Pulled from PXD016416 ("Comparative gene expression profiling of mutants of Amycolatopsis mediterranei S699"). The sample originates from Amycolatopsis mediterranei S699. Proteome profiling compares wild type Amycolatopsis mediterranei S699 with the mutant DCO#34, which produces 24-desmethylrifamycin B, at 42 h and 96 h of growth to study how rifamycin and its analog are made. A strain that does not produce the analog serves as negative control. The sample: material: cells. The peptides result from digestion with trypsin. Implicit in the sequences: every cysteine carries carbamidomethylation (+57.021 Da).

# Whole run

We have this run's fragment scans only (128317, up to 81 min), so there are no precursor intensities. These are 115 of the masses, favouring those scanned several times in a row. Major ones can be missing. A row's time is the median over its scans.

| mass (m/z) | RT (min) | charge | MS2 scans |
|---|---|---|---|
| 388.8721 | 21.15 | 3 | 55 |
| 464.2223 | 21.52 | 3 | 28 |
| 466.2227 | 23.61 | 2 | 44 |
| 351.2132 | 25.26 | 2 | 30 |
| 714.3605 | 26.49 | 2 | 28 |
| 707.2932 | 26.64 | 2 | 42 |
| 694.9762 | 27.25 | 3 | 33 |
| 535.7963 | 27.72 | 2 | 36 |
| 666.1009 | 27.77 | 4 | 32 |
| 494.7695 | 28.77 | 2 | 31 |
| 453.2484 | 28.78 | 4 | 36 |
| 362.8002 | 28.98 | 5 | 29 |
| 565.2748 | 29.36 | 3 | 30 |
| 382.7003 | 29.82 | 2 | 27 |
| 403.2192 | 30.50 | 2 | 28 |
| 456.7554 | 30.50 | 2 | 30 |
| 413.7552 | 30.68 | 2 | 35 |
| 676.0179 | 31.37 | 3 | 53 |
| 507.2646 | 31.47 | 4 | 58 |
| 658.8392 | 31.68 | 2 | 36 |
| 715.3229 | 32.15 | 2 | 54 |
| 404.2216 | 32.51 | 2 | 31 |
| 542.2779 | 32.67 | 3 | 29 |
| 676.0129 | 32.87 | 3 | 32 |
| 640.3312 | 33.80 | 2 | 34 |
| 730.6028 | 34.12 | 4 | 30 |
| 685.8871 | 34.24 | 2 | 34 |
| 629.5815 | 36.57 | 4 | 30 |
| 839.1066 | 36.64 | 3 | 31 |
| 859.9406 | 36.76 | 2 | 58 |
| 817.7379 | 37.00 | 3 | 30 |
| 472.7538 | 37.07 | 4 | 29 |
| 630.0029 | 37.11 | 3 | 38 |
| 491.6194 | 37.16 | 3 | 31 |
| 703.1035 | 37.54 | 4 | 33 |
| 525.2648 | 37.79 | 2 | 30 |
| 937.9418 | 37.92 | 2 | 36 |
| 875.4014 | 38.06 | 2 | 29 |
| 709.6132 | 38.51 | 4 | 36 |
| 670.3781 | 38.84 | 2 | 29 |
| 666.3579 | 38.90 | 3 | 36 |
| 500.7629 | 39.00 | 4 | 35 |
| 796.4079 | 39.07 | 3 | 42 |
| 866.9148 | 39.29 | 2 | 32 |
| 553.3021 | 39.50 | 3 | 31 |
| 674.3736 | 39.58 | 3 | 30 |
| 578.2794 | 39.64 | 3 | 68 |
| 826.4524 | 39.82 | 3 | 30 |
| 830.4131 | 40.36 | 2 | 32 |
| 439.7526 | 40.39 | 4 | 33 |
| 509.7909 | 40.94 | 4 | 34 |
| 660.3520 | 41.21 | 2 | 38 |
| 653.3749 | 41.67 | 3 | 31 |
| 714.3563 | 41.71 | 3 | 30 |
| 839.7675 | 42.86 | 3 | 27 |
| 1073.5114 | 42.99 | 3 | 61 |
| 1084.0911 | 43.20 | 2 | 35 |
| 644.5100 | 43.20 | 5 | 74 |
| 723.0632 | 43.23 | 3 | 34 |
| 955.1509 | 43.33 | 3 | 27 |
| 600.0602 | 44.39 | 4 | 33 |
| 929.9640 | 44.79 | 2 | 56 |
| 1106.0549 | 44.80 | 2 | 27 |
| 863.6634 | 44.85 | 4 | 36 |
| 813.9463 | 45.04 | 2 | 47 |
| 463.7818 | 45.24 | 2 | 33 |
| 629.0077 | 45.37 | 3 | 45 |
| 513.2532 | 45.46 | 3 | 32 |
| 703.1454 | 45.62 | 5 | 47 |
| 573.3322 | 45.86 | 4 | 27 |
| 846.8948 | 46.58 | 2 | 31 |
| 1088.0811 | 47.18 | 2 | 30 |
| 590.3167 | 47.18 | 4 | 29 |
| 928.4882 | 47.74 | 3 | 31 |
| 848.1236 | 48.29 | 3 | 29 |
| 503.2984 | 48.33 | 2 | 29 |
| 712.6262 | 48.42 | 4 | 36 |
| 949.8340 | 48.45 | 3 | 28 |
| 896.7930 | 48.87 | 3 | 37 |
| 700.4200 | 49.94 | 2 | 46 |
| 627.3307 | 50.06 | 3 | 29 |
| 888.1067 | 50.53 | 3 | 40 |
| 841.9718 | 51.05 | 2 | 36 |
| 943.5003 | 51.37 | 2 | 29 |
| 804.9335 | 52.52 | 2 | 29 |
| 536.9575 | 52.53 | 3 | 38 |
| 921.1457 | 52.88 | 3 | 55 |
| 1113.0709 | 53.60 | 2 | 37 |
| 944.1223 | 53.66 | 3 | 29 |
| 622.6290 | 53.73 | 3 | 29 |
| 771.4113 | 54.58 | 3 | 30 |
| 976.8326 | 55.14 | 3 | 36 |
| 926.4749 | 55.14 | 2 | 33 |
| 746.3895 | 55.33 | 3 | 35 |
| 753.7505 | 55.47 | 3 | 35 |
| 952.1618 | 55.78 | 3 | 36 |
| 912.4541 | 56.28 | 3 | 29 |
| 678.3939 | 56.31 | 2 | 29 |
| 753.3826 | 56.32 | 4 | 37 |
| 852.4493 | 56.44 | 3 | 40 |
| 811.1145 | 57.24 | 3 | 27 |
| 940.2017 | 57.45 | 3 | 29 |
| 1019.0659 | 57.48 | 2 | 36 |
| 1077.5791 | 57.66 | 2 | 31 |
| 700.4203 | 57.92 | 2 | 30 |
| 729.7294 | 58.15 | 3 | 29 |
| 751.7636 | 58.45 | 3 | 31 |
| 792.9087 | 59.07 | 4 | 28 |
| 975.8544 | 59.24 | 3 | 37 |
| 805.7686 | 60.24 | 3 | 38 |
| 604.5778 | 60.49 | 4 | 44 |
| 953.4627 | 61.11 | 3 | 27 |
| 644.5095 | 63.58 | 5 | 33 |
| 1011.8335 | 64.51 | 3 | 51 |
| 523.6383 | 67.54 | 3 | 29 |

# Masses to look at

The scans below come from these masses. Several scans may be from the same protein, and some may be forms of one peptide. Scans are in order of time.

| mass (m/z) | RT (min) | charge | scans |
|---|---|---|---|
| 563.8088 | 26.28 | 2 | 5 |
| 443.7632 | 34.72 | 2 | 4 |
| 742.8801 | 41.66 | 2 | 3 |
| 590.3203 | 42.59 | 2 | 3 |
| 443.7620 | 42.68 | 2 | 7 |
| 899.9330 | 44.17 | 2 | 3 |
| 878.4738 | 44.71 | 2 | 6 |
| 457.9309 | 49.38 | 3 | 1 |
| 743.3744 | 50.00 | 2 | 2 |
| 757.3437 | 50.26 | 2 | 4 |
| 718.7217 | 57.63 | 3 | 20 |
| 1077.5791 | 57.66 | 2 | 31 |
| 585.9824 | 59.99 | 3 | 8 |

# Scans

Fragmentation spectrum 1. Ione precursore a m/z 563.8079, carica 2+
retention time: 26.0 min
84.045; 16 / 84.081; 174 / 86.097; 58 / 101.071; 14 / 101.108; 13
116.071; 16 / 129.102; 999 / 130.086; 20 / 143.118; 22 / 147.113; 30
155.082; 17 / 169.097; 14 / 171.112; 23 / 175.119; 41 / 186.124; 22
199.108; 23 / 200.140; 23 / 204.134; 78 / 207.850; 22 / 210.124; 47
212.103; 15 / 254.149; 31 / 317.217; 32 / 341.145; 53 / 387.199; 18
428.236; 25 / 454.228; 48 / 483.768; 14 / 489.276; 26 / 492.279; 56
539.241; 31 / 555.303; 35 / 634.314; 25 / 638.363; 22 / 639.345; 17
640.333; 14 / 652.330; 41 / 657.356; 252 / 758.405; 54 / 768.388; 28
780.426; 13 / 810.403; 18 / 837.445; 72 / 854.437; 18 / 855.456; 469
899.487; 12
Marked peaks: y1 147.113, y2 204.134, y3 317.217, y6 657.356, y7 758.405, y8 855.456, y8^2 428.236, y9^2 492.279, b7 810.403, y1-H2O 129.102, y1-NH3 130.086, y2-H2O 186.124, y6-H2O 639.345, y6-NH3 640.333, y8-H2O 837.445, y9-NH3^2 483.768, b2-H2O 254.149, a1 116.071, IG-CO internal 143.118, IG internal 171.112, PT internal 199.108, PN internal 212.103, PNE internal 341.145, PNEI internal 454.228, PTPNE internal 539.241, PTPNEI internal 652.330, immonium E-H2O 84.045, immonium K-NH3 84.081, immonium L/I 86.097, immonium K 101.108
Best candidate: [Acetyl]-TKPTPNEIGK
Posterior probability: 0.99
Runners-up: none close
From: 27-O-demethylrifamycin SV methyltransferase (RAM_03320, G0FUS0)

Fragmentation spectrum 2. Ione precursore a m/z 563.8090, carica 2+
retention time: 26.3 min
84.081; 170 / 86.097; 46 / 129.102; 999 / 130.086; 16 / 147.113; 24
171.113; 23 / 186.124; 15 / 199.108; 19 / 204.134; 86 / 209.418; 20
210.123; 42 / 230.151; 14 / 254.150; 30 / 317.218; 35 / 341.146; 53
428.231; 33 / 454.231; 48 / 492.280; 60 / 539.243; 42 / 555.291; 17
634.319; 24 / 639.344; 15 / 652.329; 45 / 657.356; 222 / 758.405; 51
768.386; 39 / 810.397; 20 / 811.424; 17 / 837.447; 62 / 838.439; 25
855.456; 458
The same precursor as scan 1 and at about the same time. The peaks in common include scan 1's y1, y2, y3, y6, y7, y8, y8^2 and y9^2.
Marked peaks: y1 147.113, y2 204.134, y3 317.218, y6 657.356, y7 758.405, y8 855.456, y8^2 428.231, y9^2 492.280, b7 810.397, y1-H2O 129.102, y1-NH3 130.086, y2-H2O 186.124, y6-H2O 639.344, y8-H2O 837.447, b2-H2O 254.150, precursor-NH3^2 555.291, IG internal 171.113, PT internal 199.108, PNE internal 341.146, PNEI internal 454.231, PTPNE internal 539.243, PTPNEI internal 652.329, immonium K-NH3 84.081, immonium L/I 86.097
Best candidate: [Acetyl]-TKPTPNEIGK
Posterior probability: 0.99
Runners-up: none close
From: 27-O-demethylrifamycin SV methyltransferase (RAM_03320, G0FUS0)

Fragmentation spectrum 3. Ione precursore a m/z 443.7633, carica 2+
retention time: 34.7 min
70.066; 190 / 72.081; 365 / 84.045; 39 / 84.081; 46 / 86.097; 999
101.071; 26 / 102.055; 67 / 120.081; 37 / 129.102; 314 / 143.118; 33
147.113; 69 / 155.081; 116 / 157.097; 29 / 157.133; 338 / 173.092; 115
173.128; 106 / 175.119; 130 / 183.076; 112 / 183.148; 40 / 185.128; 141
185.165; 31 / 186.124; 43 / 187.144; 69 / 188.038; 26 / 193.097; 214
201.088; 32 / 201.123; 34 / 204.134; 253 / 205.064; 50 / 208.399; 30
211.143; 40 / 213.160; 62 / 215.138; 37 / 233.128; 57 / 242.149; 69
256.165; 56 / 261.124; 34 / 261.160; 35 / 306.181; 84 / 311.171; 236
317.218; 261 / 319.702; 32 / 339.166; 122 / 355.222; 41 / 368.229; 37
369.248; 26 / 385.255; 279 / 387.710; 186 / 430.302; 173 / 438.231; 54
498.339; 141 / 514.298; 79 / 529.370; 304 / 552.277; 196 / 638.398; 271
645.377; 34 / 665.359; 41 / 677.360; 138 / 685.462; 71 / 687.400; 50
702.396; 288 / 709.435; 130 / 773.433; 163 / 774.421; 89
Marked peaks: y1 175.119, y3 385.255, y4 498.339, y5 645.377, y6 702.396, y7 773.433, b2 185.128, b3 242.149, y3-NH3 368.229, y6-CH4SO 638.398, y7-CH4SO 709.435, a2 157.133, immonium P 70.066, immonium L/I 86.097
Best candidate: LAGM[Oxidation]LPLR
Posterior probability: 0.99
Runners-up: none close
From: 27-O-demethylrifamycin SV methyltransferase (RAM_03320, G0FUS0)
Likely also present: EAGVVILGK/2 at m/z 443.27, with y1 147.113, b2 201.088, y2 204.134, y3 317.218, y4 430.302, y5 529.370, y7 685.462

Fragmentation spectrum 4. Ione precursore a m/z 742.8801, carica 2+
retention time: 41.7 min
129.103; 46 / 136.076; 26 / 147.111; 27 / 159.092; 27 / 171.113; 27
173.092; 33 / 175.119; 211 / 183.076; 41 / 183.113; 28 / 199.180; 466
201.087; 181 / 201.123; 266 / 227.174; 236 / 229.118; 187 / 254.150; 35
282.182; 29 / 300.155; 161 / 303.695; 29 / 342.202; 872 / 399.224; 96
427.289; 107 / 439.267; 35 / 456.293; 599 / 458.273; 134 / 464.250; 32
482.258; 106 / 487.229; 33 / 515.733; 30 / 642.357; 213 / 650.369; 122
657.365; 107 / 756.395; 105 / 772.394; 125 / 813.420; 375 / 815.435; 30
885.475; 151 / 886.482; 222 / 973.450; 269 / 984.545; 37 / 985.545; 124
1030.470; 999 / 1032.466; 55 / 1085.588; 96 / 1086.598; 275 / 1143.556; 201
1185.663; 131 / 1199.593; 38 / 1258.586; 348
Marked peaks: y1 175.119, y4 456.293, y6 642.357, y7 756.395, y8 813.420, y9 973.450, y9^2 487.229, y10 1030.470, y11 1143.556, y12 1258.586, b2 227.174, b3 342.202, y4-NH3 439.267, a2 199.180, IG internal 171.113, LD-CO internal 201.123, LD internal 229.118, PAI internal 282.182
Best candidate: LLDIGCGNGEPAIR
Posterior probability: 0.99
Runners-up: none close
From: 27-O-demethylrifamycin SV methyltransferase (RAM_03320, G0FUS0)
Likely also present: EAVVTVLDQAPVSR/2 at m/z 742.41, with b2 201.087, b3 300.155, b4 399.224, y4 458.273, y6 657.365, y7 772.394, y8 885.475, y9 984.545, y10 1085.588

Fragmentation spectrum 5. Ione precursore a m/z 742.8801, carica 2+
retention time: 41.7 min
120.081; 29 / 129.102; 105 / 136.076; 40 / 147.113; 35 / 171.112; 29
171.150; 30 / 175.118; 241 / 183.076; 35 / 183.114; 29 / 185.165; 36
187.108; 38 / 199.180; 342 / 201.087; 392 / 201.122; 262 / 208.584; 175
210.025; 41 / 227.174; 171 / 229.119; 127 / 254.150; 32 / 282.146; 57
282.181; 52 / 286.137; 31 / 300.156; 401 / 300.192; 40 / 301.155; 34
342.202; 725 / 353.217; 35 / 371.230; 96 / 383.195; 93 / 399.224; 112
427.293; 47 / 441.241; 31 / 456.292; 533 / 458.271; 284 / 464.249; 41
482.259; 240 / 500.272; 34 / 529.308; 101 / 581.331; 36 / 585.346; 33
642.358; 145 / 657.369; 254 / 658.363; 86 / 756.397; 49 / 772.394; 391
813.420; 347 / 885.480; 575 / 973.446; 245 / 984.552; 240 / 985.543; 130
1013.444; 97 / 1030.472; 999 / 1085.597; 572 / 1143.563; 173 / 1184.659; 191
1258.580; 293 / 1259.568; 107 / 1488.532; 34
The same precursor as scan 4 and at about the same time. Shared peaks include scan 4's y4, y6, y7, y8, y9, y10, y11 and y12.
Marked peaks: y1 175.118, y4 456.292, y6 642.358, y7 756.397, y8 813.420, y9 973.446, y10 1030.472, y11 1143.563, y12 1258.580, b2 227.174, b3 342.202, y10-NH3 1013.444, a2 199.180, IG internal 171.112, LD-CO internal 201.122, LD internal 229.119, PAI internal 282.181, DIG internal 286.137
Best candidate: LLDIGCGNGEPAIR
Posterior probability: 0.99
Runners-up: none close
From: 27-O-demethylrifamycin SV methyltransferase (RAM_03320, G0FUS0)
Likely also present: EAVVTVLDQAPVSR/2 at m/z 742.41, with b2 201.087, b3 300.156, b4 399.224, y4 458.271, b5 500.272, y5 529.308, y6 657.369, y7 772.394, y8 885.480, y9 984.552, y10 1085.597, y11 1184.659

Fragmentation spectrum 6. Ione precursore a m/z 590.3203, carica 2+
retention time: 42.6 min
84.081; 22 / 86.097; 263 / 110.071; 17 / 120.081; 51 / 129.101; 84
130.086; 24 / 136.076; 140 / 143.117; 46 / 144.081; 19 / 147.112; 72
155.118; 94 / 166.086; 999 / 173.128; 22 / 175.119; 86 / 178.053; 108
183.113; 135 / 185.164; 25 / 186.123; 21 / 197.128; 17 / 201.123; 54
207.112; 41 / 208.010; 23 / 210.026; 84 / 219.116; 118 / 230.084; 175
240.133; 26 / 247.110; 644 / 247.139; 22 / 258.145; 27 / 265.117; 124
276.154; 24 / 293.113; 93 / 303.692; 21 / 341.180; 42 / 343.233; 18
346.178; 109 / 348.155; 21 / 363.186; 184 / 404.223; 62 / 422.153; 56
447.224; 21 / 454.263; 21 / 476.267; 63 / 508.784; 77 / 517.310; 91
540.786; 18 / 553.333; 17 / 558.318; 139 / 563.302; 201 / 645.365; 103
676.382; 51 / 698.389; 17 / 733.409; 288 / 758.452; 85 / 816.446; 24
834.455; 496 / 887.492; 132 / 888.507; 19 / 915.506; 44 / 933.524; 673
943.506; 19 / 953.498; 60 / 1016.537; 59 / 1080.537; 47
Marked peaks: y1 147.112, y2 276.154, y3 363.186, y4 476.267, y5 563.302, y6 676.382, y7 733.409, y8 834.455, y9 933.524, y10^2 540.786, b2 247.110, b3 346.178, b4 447.224, y1-H2O 129.101, y1-NH3 130.086, y2-H2O 258.145, y8-H2O 816.446, y9-H2O 915.506, y10-CH4SO^2 508.784, b2-CH4SO 183.113, b6-CH4SO 553.333, a2 219.116, precursor-CH4SO^2 558.318, VT-CO internal 173.128, VT internal 201.123, M[Oxidation]VT internal 348.155, immonium K-NH3 84.081, immonium L/I 86.097
Best candidate: VM[Oxidation]VTGISISEK
Posterior probability: 0.99
Runners-up: none close
From: 27-O-demethylrifamycin SV methyltransferase (RAM_03320, G0FUS0)

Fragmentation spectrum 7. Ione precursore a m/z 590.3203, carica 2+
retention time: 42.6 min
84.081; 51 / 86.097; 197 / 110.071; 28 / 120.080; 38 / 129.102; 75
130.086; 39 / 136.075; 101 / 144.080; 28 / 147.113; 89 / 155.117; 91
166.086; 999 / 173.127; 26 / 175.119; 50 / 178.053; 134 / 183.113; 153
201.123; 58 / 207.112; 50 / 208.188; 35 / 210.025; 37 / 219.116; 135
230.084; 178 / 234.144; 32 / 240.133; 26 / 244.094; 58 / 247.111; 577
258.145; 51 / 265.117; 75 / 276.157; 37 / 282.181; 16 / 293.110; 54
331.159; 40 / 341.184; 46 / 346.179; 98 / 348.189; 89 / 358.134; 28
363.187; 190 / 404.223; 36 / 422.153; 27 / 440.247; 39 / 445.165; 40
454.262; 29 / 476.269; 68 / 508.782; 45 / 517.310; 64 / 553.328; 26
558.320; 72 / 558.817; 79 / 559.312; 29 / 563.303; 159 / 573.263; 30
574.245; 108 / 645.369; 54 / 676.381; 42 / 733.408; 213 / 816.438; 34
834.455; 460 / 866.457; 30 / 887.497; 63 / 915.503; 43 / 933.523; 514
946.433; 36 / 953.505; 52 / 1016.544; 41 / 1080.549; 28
The same precursor as scan 6 and at about the same time. The peaks in common include scan 6's y2, y3, y4, y5, y6, y7, y8 and y9.
Marked peaks: y1 147.113, y2 276.157, y3 363.187, y4 476.269, y5 563.303, y6 676.381, y7 733.408, y8 834.455, y9 933.523, y10 1080.549, b2 247.111, b3 346.179, y1-H2O 129.102, y1-NH3 130.086, y2-H2O 258.145, y8-H2O 816.438, b2-CH4SO 183.113, b3-CH4SO 282.181, b5-CH4SO 440.247, a2 219.116, precursor-CH4SO^2 558.320, VT-CO internal 173.127, VT internal 201.123, immonium K-NH3 84.081, immonium L/I 86.097, precursor-CH4SO^2+i 558.817
Best candidate: VM[Oxidation]VTGISISEK
Posterior probability: 0.99
Runners-up: none close
From: 27-O-demethylrifamycin SV methyltransferase (RAM_03320, G0FUS0)

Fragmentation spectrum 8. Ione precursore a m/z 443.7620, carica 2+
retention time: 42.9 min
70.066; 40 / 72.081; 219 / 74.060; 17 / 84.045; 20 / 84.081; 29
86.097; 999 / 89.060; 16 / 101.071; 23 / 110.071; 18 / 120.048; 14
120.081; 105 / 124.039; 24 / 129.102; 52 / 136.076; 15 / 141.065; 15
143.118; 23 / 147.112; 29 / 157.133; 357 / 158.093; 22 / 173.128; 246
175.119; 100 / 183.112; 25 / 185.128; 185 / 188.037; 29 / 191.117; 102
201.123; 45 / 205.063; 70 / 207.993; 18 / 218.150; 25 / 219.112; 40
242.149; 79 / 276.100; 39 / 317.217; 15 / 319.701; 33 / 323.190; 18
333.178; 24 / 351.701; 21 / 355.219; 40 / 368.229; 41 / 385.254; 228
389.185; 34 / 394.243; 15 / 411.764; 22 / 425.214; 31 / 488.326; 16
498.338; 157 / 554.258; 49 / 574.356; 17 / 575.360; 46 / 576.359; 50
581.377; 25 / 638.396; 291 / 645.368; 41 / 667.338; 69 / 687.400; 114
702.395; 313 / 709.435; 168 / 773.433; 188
Same precursor as scan 3, but 8 min later. Recurring here: that scan's b2, b3, y1, y3, y4, y5, y6 and y7.
Marked peaks: y1 175.119, y3 385.254, y4 498.338, y5 645.368, y5^2 323.190, y6 702.395, y6^2 351.701, y7 773.433, b2 185.128, b3 242.149, b4 389.185, y1-NH3 158.093, y3-NH3 368.229, y5-CH4SO 581.377, y6-CH4SO 638.396, y6-CH4SO^2 319.701, y7-CH4SO 709.435, a2 157.133, precursor-CH4SO^2 411.764, GM[Oxidation] internal 205.063, AGM[Oxidation] internal 276.100, immonium P 70.066, immonium L/I 86.097
Best candidate: LAGM[Oxidation]LPLR
Posterior probability: 0.99
Runners-up: none close
From: 27-O-demethylrifamycin SV methyltransferase (RAM_03320, G0FUS0)

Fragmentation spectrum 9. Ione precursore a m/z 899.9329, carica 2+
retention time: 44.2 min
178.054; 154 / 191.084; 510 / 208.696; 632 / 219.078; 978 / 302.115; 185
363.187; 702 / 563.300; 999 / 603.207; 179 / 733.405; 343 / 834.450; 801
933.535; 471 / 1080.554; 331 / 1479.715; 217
Against scan 6, this peptide measures about 619.23 Da heavier. Shared peaks include that scan's y3, y5, y7 and y8.
Marked peaks: y3 363.187, y5 563.300, y7 733.405, y8 834.450, y10 1080.554, y14 1479.715, b2 219.078, b3-H2O 302.115, b6-NH3 603.207, a2 191.084
Best candidate: M[Oxidation]ATANDVM[Oxidation]VTGISISEK
Posterior probability: 0.99
Runners-up: none close
From: 27-O-demethylrifamycin SV methyltransferase (RAM_03320, G0FUS0)

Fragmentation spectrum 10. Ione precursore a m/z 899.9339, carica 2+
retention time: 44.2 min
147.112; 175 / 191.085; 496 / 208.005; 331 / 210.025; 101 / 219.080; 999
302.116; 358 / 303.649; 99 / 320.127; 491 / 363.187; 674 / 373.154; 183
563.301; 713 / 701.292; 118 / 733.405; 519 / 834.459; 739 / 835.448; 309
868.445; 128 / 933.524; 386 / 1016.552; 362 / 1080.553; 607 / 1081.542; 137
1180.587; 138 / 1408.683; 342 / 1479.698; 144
Same precursor as scan 9 and at about the same time. The peaks in common include that scan's b2, y3, y5, y7, y8 and y10.
Marked peaks: y1 147.112, y3 363.187, y5 563.301, y7 733.405, y8 834.459, y9 933.524, y10 1080.553, y13 1408.683, b2 219.080, b3 320.127, b3-H2O 302.116, b4-H2O 373.154, b7-H2O 701.292, a2 191.085
Best candidate: M[Oxidation]ATANDVM[Oxidation]VTGISISEK
Posterior probability: 0.99
Runners-up: none close
From: 27-O-demethylrifamycin SV methyltransferase (RAM_03320, G0FUS0)

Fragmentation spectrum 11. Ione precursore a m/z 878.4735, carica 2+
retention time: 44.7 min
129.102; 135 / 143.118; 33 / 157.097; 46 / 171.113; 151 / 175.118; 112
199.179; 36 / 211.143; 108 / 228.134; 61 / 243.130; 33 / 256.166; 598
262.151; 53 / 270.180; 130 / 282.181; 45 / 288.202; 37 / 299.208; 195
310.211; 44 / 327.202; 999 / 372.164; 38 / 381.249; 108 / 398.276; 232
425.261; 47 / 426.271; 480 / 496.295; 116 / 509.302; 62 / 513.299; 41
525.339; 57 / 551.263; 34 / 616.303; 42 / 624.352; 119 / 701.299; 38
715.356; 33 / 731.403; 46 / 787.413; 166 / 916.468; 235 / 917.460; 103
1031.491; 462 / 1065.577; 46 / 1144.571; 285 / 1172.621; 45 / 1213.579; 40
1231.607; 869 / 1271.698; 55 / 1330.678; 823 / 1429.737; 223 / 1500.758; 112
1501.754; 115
Marked peaks: y1 175.118, y2 288.202, y3 425.261, y4 496.295, y5 624.352, y6 787.413, y7 916.468, y8 1031.491, y9 1144.571, y10 1231.607, y10^2 616.303, y11 1330.678, y12 1429.737, y13 1500.758, b2 157.097, b3 256.166, b4 327.202, b5 426.271, b6 525.339, y10-H2O 1213.579, a2 129.102, a4 299.208, a5 398.276, VA-CO internal 143.118, VA internal 171.113, VVA internal 270.180, y13+i 1501.754
Best candidate: GVVAVVSLDEYQAHLR
Posterior probability: 0.99
Runners-up: none close
From: 27-O-demethylrifamycin SV methyltransferase (RAM_03320, G0FUS0)

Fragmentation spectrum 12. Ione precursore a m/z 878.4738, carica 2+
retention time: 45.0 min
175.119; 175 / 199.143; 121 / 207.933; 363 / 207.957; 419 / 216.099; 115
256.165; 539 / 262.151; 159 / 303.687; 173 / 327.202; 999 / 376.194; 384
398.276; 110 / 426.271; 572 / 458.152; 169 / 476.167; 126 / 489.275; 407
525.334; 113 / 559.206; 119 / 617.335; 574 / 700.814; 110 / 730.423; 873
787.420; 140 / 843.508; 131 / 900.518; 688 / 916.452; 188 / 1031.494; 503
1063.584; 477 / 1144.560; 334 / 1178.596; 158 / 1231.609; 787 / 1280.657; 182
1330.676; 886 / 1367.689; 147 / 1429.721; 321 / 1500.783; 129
The same precursor as scan 11 and at about the same time. The peaks in common include scan 11's y6, y7, y8, y9, y10, y11, y12 and y13.
Marked peaks: y1 175.119, y6 787.420, y7 916.452, y8 1031.494, y9 1144.560, y10 1231.609, y11 1330.676, y12 1429.721, y13 1500.783, b3 256.165, b4 327.202, b5 426.271, b6 525.334, a5 398.276, VV internal 199.143
Best candidate: GVVAVVSLDEYQAHLR
Posterior probability: 0.99
Runners-up: none close
From: 27-O-demethylrifamycin SV methyltransferase (RAM_03320, G0FUS0)
Likely also present: NTDGSTDYGILQINSR/2 at m/z 877.42, with b2 216.099, y2 262.151, y3 376.194, y4 489.275, y5 617.335, y6 730.423, y7 843.508, y8 900.518, y9 1063.584

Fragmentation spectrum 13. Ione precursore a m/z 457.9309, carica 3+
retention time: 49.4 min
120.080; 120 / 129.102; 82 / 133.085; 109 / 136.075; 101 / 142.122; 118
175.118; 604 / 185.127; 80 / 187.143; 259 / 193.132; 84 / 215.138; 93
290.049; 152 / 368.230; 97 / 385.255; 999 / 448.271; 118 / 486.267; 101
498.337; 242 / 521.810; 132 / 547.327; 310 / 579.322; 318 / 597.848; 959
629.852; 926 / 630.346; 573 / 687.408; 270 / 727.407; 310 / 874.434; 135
Against scan 3, the neutral mass is about 485.26 Da heavier. Shared peaks include scan 3's y1, y3 and y4. Moved by the same mass: that scan's b3 to 727.407 (b7 here).
Marked peaks: y1 175.118, y3 385.255, y3^2 193.132, y4 498.337, y9^2 521.810, y10^2 579.322, y11^2 629.852, b2 215.138, b4 486.267, b7 727.407, b8 874.434, y3-NH3 368.230, y10-CH4SO^2 547.327, y11-CH4SO^2 597.848, a2 187.143, LA internal 185.127
Best candidate: LTDRLAGM[Oxidation]LPLR
Posterior probability: 0.99
Runners-up: none close
From: 27-O-demethylrifamycin SV methyltransferase (RAM_03320, G0FUS0)

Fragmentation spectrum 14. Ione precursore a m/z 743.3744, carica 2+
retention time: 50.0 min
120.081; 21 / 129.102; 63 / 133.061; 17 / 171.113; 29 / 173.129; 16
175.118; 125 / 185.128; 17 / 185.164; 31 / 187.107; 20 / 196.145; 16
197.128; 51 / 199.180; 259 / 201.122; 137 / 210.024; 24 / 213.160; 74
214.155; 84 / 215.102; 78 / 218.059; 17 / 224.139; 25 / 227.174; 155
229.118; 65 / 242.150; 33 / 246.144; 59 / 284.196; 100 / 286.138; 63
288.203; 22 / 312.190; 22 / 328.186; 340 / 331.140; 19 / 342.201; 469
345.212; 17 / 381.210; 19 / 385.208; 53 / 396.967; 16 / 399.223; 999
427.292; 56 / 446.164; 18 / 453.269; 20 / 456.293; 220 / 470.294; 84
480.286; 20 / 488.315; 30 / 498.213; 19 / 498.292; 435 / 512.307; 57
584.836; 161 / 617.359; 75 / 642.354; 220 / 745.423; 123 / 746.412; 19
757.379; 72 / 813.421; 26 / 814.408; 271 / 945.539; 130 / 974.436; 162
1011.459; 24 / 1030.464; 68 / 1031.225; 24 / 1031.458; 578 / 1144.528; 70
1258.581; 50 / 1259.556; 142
Compared with scan 4, the neutral mass is about 0.99 Da heavier. Recurring here: that scan's b2, b3, y1, y4 and y6. Shifted by that mass: scan 4's y7 to 757.379, y8 to 814.408, y9 to 974.436, y10 to 1031.458, y11 to 1144.528.
Marked peaks: y1 175.118, y2 288.203, y4 456.293, y6 642.354, y7 757.379, y8 814.408, y9 974.436, y10 1031.458, y11 1144.528, y12 1259.556, b2 227.174, b3 342.201, b5 512.307, b10 1030.464, a2 199.180, IG internal 171.113, AI internal 185.128, LD-CO internal 201.122, GC internal 218.059, LD internal 229.118, DIG internal 286.138, IGC internal 331.140, LDIG internal 399.223
Best candidate: LLDIGCGN[Deamidated]GEPAIR
Posterior probability: 0.99
Runners-up: none close
From: 27-O-demethylrifamycin SV methyltransferase (RAM_03320, G0FUS0)

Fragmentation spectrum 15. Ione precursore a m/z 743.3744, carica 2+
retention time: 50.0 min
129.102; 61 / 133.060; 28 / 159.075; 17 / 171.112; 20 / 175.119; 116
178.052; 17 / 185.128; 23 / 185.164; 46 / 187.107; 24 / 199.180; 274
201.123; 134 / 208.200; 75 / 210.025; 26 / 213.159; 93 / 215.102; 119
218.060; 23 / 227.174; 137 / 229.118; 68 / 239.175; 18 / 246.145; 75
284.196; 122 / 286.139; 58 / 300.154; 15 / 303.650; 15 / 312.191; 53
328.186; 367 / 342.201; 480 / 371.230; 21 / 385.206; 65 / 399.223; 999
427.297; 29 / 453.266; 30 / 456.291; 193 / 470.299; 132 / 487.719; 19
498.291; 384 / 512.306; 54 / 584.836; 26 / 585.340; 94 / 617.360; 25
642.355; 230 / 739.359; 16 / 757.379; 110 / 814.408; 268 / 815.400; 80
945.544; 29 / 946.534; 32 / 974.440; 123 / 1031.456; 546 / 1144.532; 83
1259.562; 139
Same precursor as scan 14 and at about the same time. The peaks in common include that scan's y4, y6, y7, y8, y9, y10, y11 and y12.
Marked peaks: y1 175.119, y4 456.291, y5 585.340, y6 642.355, y7 757.379, y8 814.408, y9 974.440, y9^2 487.719, y10 1031.456, y11 1144.532, y12 1259.562, b2 227.174, b3 342.201, b5 512.306, a2 199.180, IG internal 171.112, AI internal 185.128, LD-CO internal 201.123, GC internal 218.060, LD internal 229.118, DIG internal 286.139, LDIG internal 399.223
Best candidate: LLDIGCGN[Deamidated]GEPAIR
Posterior probability: 0.99
Runners-up: none close
From: 27-O-demethylrifamycin SV methyltransferase (RAM_03320, G0FUS0)

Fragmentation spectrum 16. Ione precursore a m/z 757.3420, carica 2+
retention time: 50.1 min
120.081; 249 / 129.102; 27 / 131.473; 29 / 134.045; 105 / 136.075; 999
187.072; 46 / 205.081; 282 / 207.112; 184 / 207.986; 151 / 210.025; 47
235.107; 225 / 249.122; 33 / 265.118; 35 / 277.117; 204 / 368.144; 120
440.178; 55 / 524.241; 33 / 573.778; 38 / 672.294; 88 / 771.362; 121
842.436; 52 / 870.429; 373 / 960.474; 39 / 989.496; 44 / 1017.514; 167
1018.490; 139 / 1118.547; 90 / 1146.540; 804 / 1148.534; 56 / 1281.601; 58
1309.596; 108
Marked peaks: y1 134.045, y2 205.081, y3 368.144, b2 187.072, b6 672.294, b7 771.362, b8 870.429, b9 1017.514, b10 1146.540, b10^2 573.778, b11 1309.596, a8 842.436, a10 1118.547, a11 1281.601, YA-CO internal 207.112, YA internal 235.107, FE-CO internal 249.122, FE internal 277.117, FEY internal 440.178, immonium F 120.081, immonium Y 136.075
Best candidate: ADVDDRVVFEYAD
Posterior probability: 0.99
Runners-up: none close
From: 27-O-demethylrifamycin SV methyltransferase (RAM_03320, G0FUS0)

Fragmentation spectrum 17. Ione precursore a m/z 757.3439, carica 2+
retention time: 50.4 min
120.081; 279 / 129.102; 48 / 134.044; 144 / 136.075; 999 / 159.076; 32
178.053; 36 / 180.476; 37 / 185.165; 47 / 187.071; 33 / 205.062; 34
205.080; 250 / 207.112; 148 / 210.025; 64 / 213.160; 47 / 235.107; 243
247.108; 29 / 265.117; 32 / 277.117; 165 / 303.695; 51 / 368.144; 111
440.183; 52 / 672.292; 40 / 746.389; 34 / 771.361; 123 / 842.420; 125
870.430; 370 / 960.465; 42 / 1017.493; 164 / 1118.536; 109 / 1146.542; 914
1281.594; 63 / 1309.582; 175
Same precursor as scan 16 and at about the same time. Recurring here: that scan's b6, b7, b8, b9, b10, y1, y2 and y3.
Marked peaks: y1 134.044, y2 205.080, y3 368.144, b2 187.071, b6 672.292, b7 771.361, b8 870.430, b9 1017.493, b10 1146.542, a2 159.076, a10 1118.536, YA-CO internal 207.112, YA internal 235.107, FE internal 277.117, FEY internal 440.183, immonium F 120.081, immonium Y 136.075
Best candidate: ADVDDRVVFEYAD
Posterior probability: 0.99
Runners-up: none close
From: 27-O-demethylrifamycin SV methyltransferase (RAM_03320, G0FUS0)

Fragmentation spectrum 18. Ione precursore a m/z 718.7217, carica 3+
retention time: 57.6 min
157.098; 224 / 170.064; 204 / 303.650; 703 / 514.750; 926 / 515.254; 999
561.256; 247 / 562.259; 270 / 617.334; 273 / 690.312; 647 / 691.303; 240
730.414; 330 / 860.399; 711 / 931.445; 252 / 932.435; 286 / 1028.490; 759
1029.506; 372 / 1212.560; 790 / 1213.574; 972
Marked peaks: y5 561.256, y6 690.312, y8 860.399, y9 931.445, y10 1028.490, y10^2 514.750, y12 1212.560, b6 617.334, b7 730.414, y10^2+i 515.254
Best candidate: LALGDFLLVPSPAGLEADAER
Posterior probability: 0.90
Runners-up: none close
From: 27-O-demethylrifamycin SV methyltransferase (RAM_03320, G0FUS0)

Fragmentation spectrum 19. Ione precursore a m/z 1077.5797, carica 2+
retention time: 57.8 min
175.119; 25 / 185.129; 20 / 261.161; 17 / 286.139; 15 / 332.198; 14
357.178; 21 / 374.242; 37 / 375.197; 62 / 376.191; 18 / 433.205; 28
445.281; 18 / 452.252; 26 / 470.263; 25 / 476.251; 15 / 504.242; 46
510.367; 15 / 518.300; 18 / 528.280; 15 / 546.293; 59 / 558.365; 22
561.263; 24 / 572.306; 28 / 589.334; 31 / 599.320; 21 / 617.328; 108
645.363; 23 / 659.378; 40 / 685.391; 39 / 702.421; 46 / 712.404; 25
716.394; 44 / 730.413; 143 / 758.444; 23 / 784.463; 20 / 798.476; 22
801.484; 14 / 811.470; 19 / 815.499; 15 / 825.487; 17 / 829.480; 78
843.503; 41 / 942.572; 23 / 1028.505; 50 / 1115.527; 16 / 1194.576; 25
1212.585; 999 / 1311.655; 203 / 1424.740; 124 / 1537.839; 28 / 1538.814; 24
The same neutral mass as scan 18, at another charge and at about the same time. Recurring here: that scan's b6, b7, y5, y10 and y12.
Marked peaks: y1 175.119, y3 375.197, y5 561.263, y10 1028.505, y11 1115.527, y12 1212.585, y13 1311.655, y14 1424.740, y15 1537.839, b2 185.129, b5 470.263, b6 617.328, b7 730.413, b8 843.503, b9 942.572, y12-H2O 1194.576, b5-H2O 452.252, b6-H2O 599.320, b7-H2O 712.404, b8-H2O 825.487, a6 589.334, a7 702.421, a8 815.499, FL internal 261.161, LGD internal 286.139, ALGD internal 357.178, FLL internal 374.242, LGDF internal 433.205
Best candidate: LALGDFLLVPSPAGLEADAER
Posterior probability: 0.99
Runners-up: none close
From: 27-O-demethylrifamycin SV methyltransferase (RAM_03320, G0FUS0)

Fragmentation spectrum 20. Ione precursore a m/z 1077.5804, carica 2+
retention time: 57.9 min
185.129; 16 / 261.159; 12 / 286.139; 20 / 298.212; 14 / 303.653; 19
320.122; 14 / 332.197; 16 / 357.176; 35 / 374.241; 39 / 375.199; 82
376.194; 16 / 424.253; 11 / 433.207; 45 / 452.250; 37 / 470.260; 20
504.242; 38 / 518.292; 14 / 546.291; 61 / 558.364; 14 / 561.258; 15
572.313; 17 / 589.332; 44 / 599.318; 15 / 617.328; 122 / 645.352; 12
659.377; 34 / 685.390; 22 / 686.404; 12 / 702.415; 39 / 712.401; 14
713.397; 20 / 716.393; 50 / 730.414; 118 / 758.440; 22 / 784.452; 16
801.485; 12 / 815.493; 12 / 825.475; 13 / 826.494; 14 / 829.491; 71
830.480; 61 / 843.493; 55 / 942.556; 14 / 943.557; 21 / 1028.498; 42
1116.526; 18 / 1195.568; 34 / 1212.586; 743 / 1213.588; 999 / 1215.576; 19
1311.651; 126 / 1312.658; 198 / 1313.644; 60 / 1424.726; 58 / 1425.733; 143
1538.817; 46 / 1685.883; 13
The same precursor as scan 19 and at about the same time. Recurring here: scan 19's b8, b9, y3, y5, y10, y12, y13 and y14.
Marked peaks: y3 375.199, y5 561.258, y10 1028.498, y12 1212.586, y13 1311.651, y14 1424.726, b2 185.129, b3 298.212, b5 470.260, b6 617.328, b7 730.414, b8 843.493, b9 942.556, y12-NH3 1195.568, b5-H2O 452.250, b6-H2O 599.318, b7-H2O 712.401, b8-H2O 825.475, a6 589.332, a7 702.415, LGD internal 286.139, GDF internal 320.122, ALGD internal 357.176, FLL internal 374.241, LGDF internal 433.207, y12+i 1213.588, y13+i 1312.658
Best candidate: LALGDFLLVPSPAGLEADAER
Posterior probability: 0.99
Runners-up: none close
From: 27-O-demethylrifamycin SV methyltransferase (RAM_03320, G0FUS0)

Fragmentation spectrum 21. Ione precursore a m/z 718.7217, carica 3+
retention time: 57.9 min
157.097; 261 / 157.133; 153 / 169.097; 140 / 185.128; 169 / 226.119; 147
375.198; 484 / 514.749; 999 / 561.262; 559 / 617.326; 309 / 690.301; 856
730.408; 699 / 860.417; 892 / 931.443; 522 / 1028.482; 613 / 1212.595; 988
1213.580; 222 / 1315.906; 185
The same precursor as scan 18 and at about the same time. The peaks in common include scan 18's b6, b7, y5, y6, y8, y9, y10 and y10^2.
Marked peaks: y3 375.198, y5 561.262, y6 690.301, y8 860.417, y9 931.443, y10 1028.482, y10^2 514.749, y12 1212.595, b2 185.128, b6 617.326, b7 730.408, a2 157.133, PA internal 169.097, PAG internal 226.119
Best candidate: LALGDFLLVPSPAGLEADAER
Posterior probability: 0.99
Runners-up: none close
From: 27-O-demethylrifamycin SV methyltransferase (RAM_03320, G0FUS0)

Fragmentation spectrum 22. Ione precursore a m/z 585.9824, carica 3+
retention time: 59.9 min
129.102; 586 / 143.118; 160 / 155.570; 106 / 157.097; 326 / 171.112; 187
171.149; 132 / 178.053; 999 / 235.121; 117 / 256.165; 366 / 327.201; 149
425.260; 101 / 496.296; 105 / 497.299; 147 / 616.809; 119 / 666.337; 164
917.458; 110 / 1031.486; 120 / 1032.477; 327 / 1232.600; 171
Same neutral mass as scan 11, in a different charge state, but 15 min later. The peaks in common include that scan's b2, b3, b4, y3, y4 and y8.
Marked peaks: y3 425.260, y4 496.296, y8 1031.486, b2 157.097, b3 256.165, b4 327.201, a2 129.102
Best candidate: GVVAVVSLDEYQAHLR
Posterior probability: 0.90
Runners-up: none close
From: 27-O-demethylrifamycin SV methyltransferase (RAM_03320, G0FUS0)

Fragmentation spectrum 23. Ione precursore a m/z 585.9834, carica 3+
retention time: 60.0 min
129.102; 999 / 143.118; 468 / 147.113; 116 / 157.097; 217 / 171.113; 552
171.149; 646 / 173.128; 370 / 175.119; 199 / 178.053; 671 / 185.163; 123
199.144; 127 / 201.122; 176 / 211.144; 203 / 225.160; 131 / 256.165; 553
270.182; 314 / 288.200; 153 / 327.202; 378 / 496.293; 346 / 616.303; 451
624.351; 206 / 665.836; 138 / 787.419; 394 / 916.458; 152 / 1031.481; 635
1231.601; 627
The same precursor as scan 22 and at about the same time. Recurring here: that scan's b2, b3, b4, y4 and y8.
Marked peaks: y1 175.119, y2 288.200, y4 496.293, y5 624.351, y6 787.419, y7 916.458, y8 1031.481, y10 1231.601, y10^2 616.303, y11^2 665.836, b2 157.097, b3 256.165, b4 327.202, a2 129.102, VA-CO internal 143.118, VA internal 171.113, VV-CO internal 171.149, SL-CO internal 173.128, VV internal 199.144, SL internal 201.122, VVA internal 270.182
Best candidate: GVVAVVSLDEYQAHLR
Posterior probability: 0.99
Runners-up: none close
From: 27-O-demethylrifamycin SV methyltransferase (RAM_03320, G0FUS0)

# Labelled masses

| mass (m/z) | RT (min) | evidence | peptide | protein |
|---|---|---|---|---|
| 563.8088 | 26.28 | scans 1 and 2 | [Acetyl]-TKPTPNEIGK | RAM_03320 |
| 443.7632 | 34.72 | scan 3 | LAGM[Oxidation]LPLR | RAM_03320 |
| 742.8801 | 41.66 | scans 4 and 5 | LLDIGCGNGEPAIR | RAM_03320 |
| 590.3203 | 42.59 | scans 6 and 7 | VM[Oxidation]VTGISISEK | RAM_03320 |
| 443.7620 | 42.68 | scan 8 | LAGM[Oxidation]LPLR | RAM_03320 |
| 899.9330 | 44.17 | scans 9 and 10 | M[Oxidation]ATANDVM[Oxidation]VTGISISEK | RAM_03320 |
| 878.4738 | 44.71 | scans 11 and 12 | GVVAVVSLDEYQAHLR | RAM_03320 |
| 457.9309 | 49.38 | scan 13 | LTDRLAGM[Oxidation]LPLR | RAM_03320 |
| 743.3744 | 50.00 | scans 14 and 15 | LLDIGCGN[Deamidated]GEPAIR | RAM_03320 |
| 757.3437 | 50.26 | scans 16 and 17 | ADVDDRVVFEYAD | RAM_03320 |
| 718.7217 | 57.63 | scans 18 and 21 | LALGDFLLVPSPAGLEADAER | RAM_03320 |
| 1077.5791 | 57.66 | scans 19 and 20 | LALGDFLLVPSPAGLEADAER | RAM_03320 |
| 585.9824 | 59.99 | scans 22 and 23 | GVVAVVSLDEYQAHLR | RAM_03320 |

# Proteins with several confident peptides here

- Scans 1, 2, 3, 4, 5, 6, 7, 8, 9, 10, 11, 12, 13, 14, 15, 16, 17, 18, 19, 20, 21, 22 and 23: 9 peptides of 27-O-demethylrifamycin SV methyltransferase (RAM_03320, G0FUS0). These scans cover residues 2-11, 47-58, 63-93, 105-117, 160-180 and 187-202 of its 272 residues.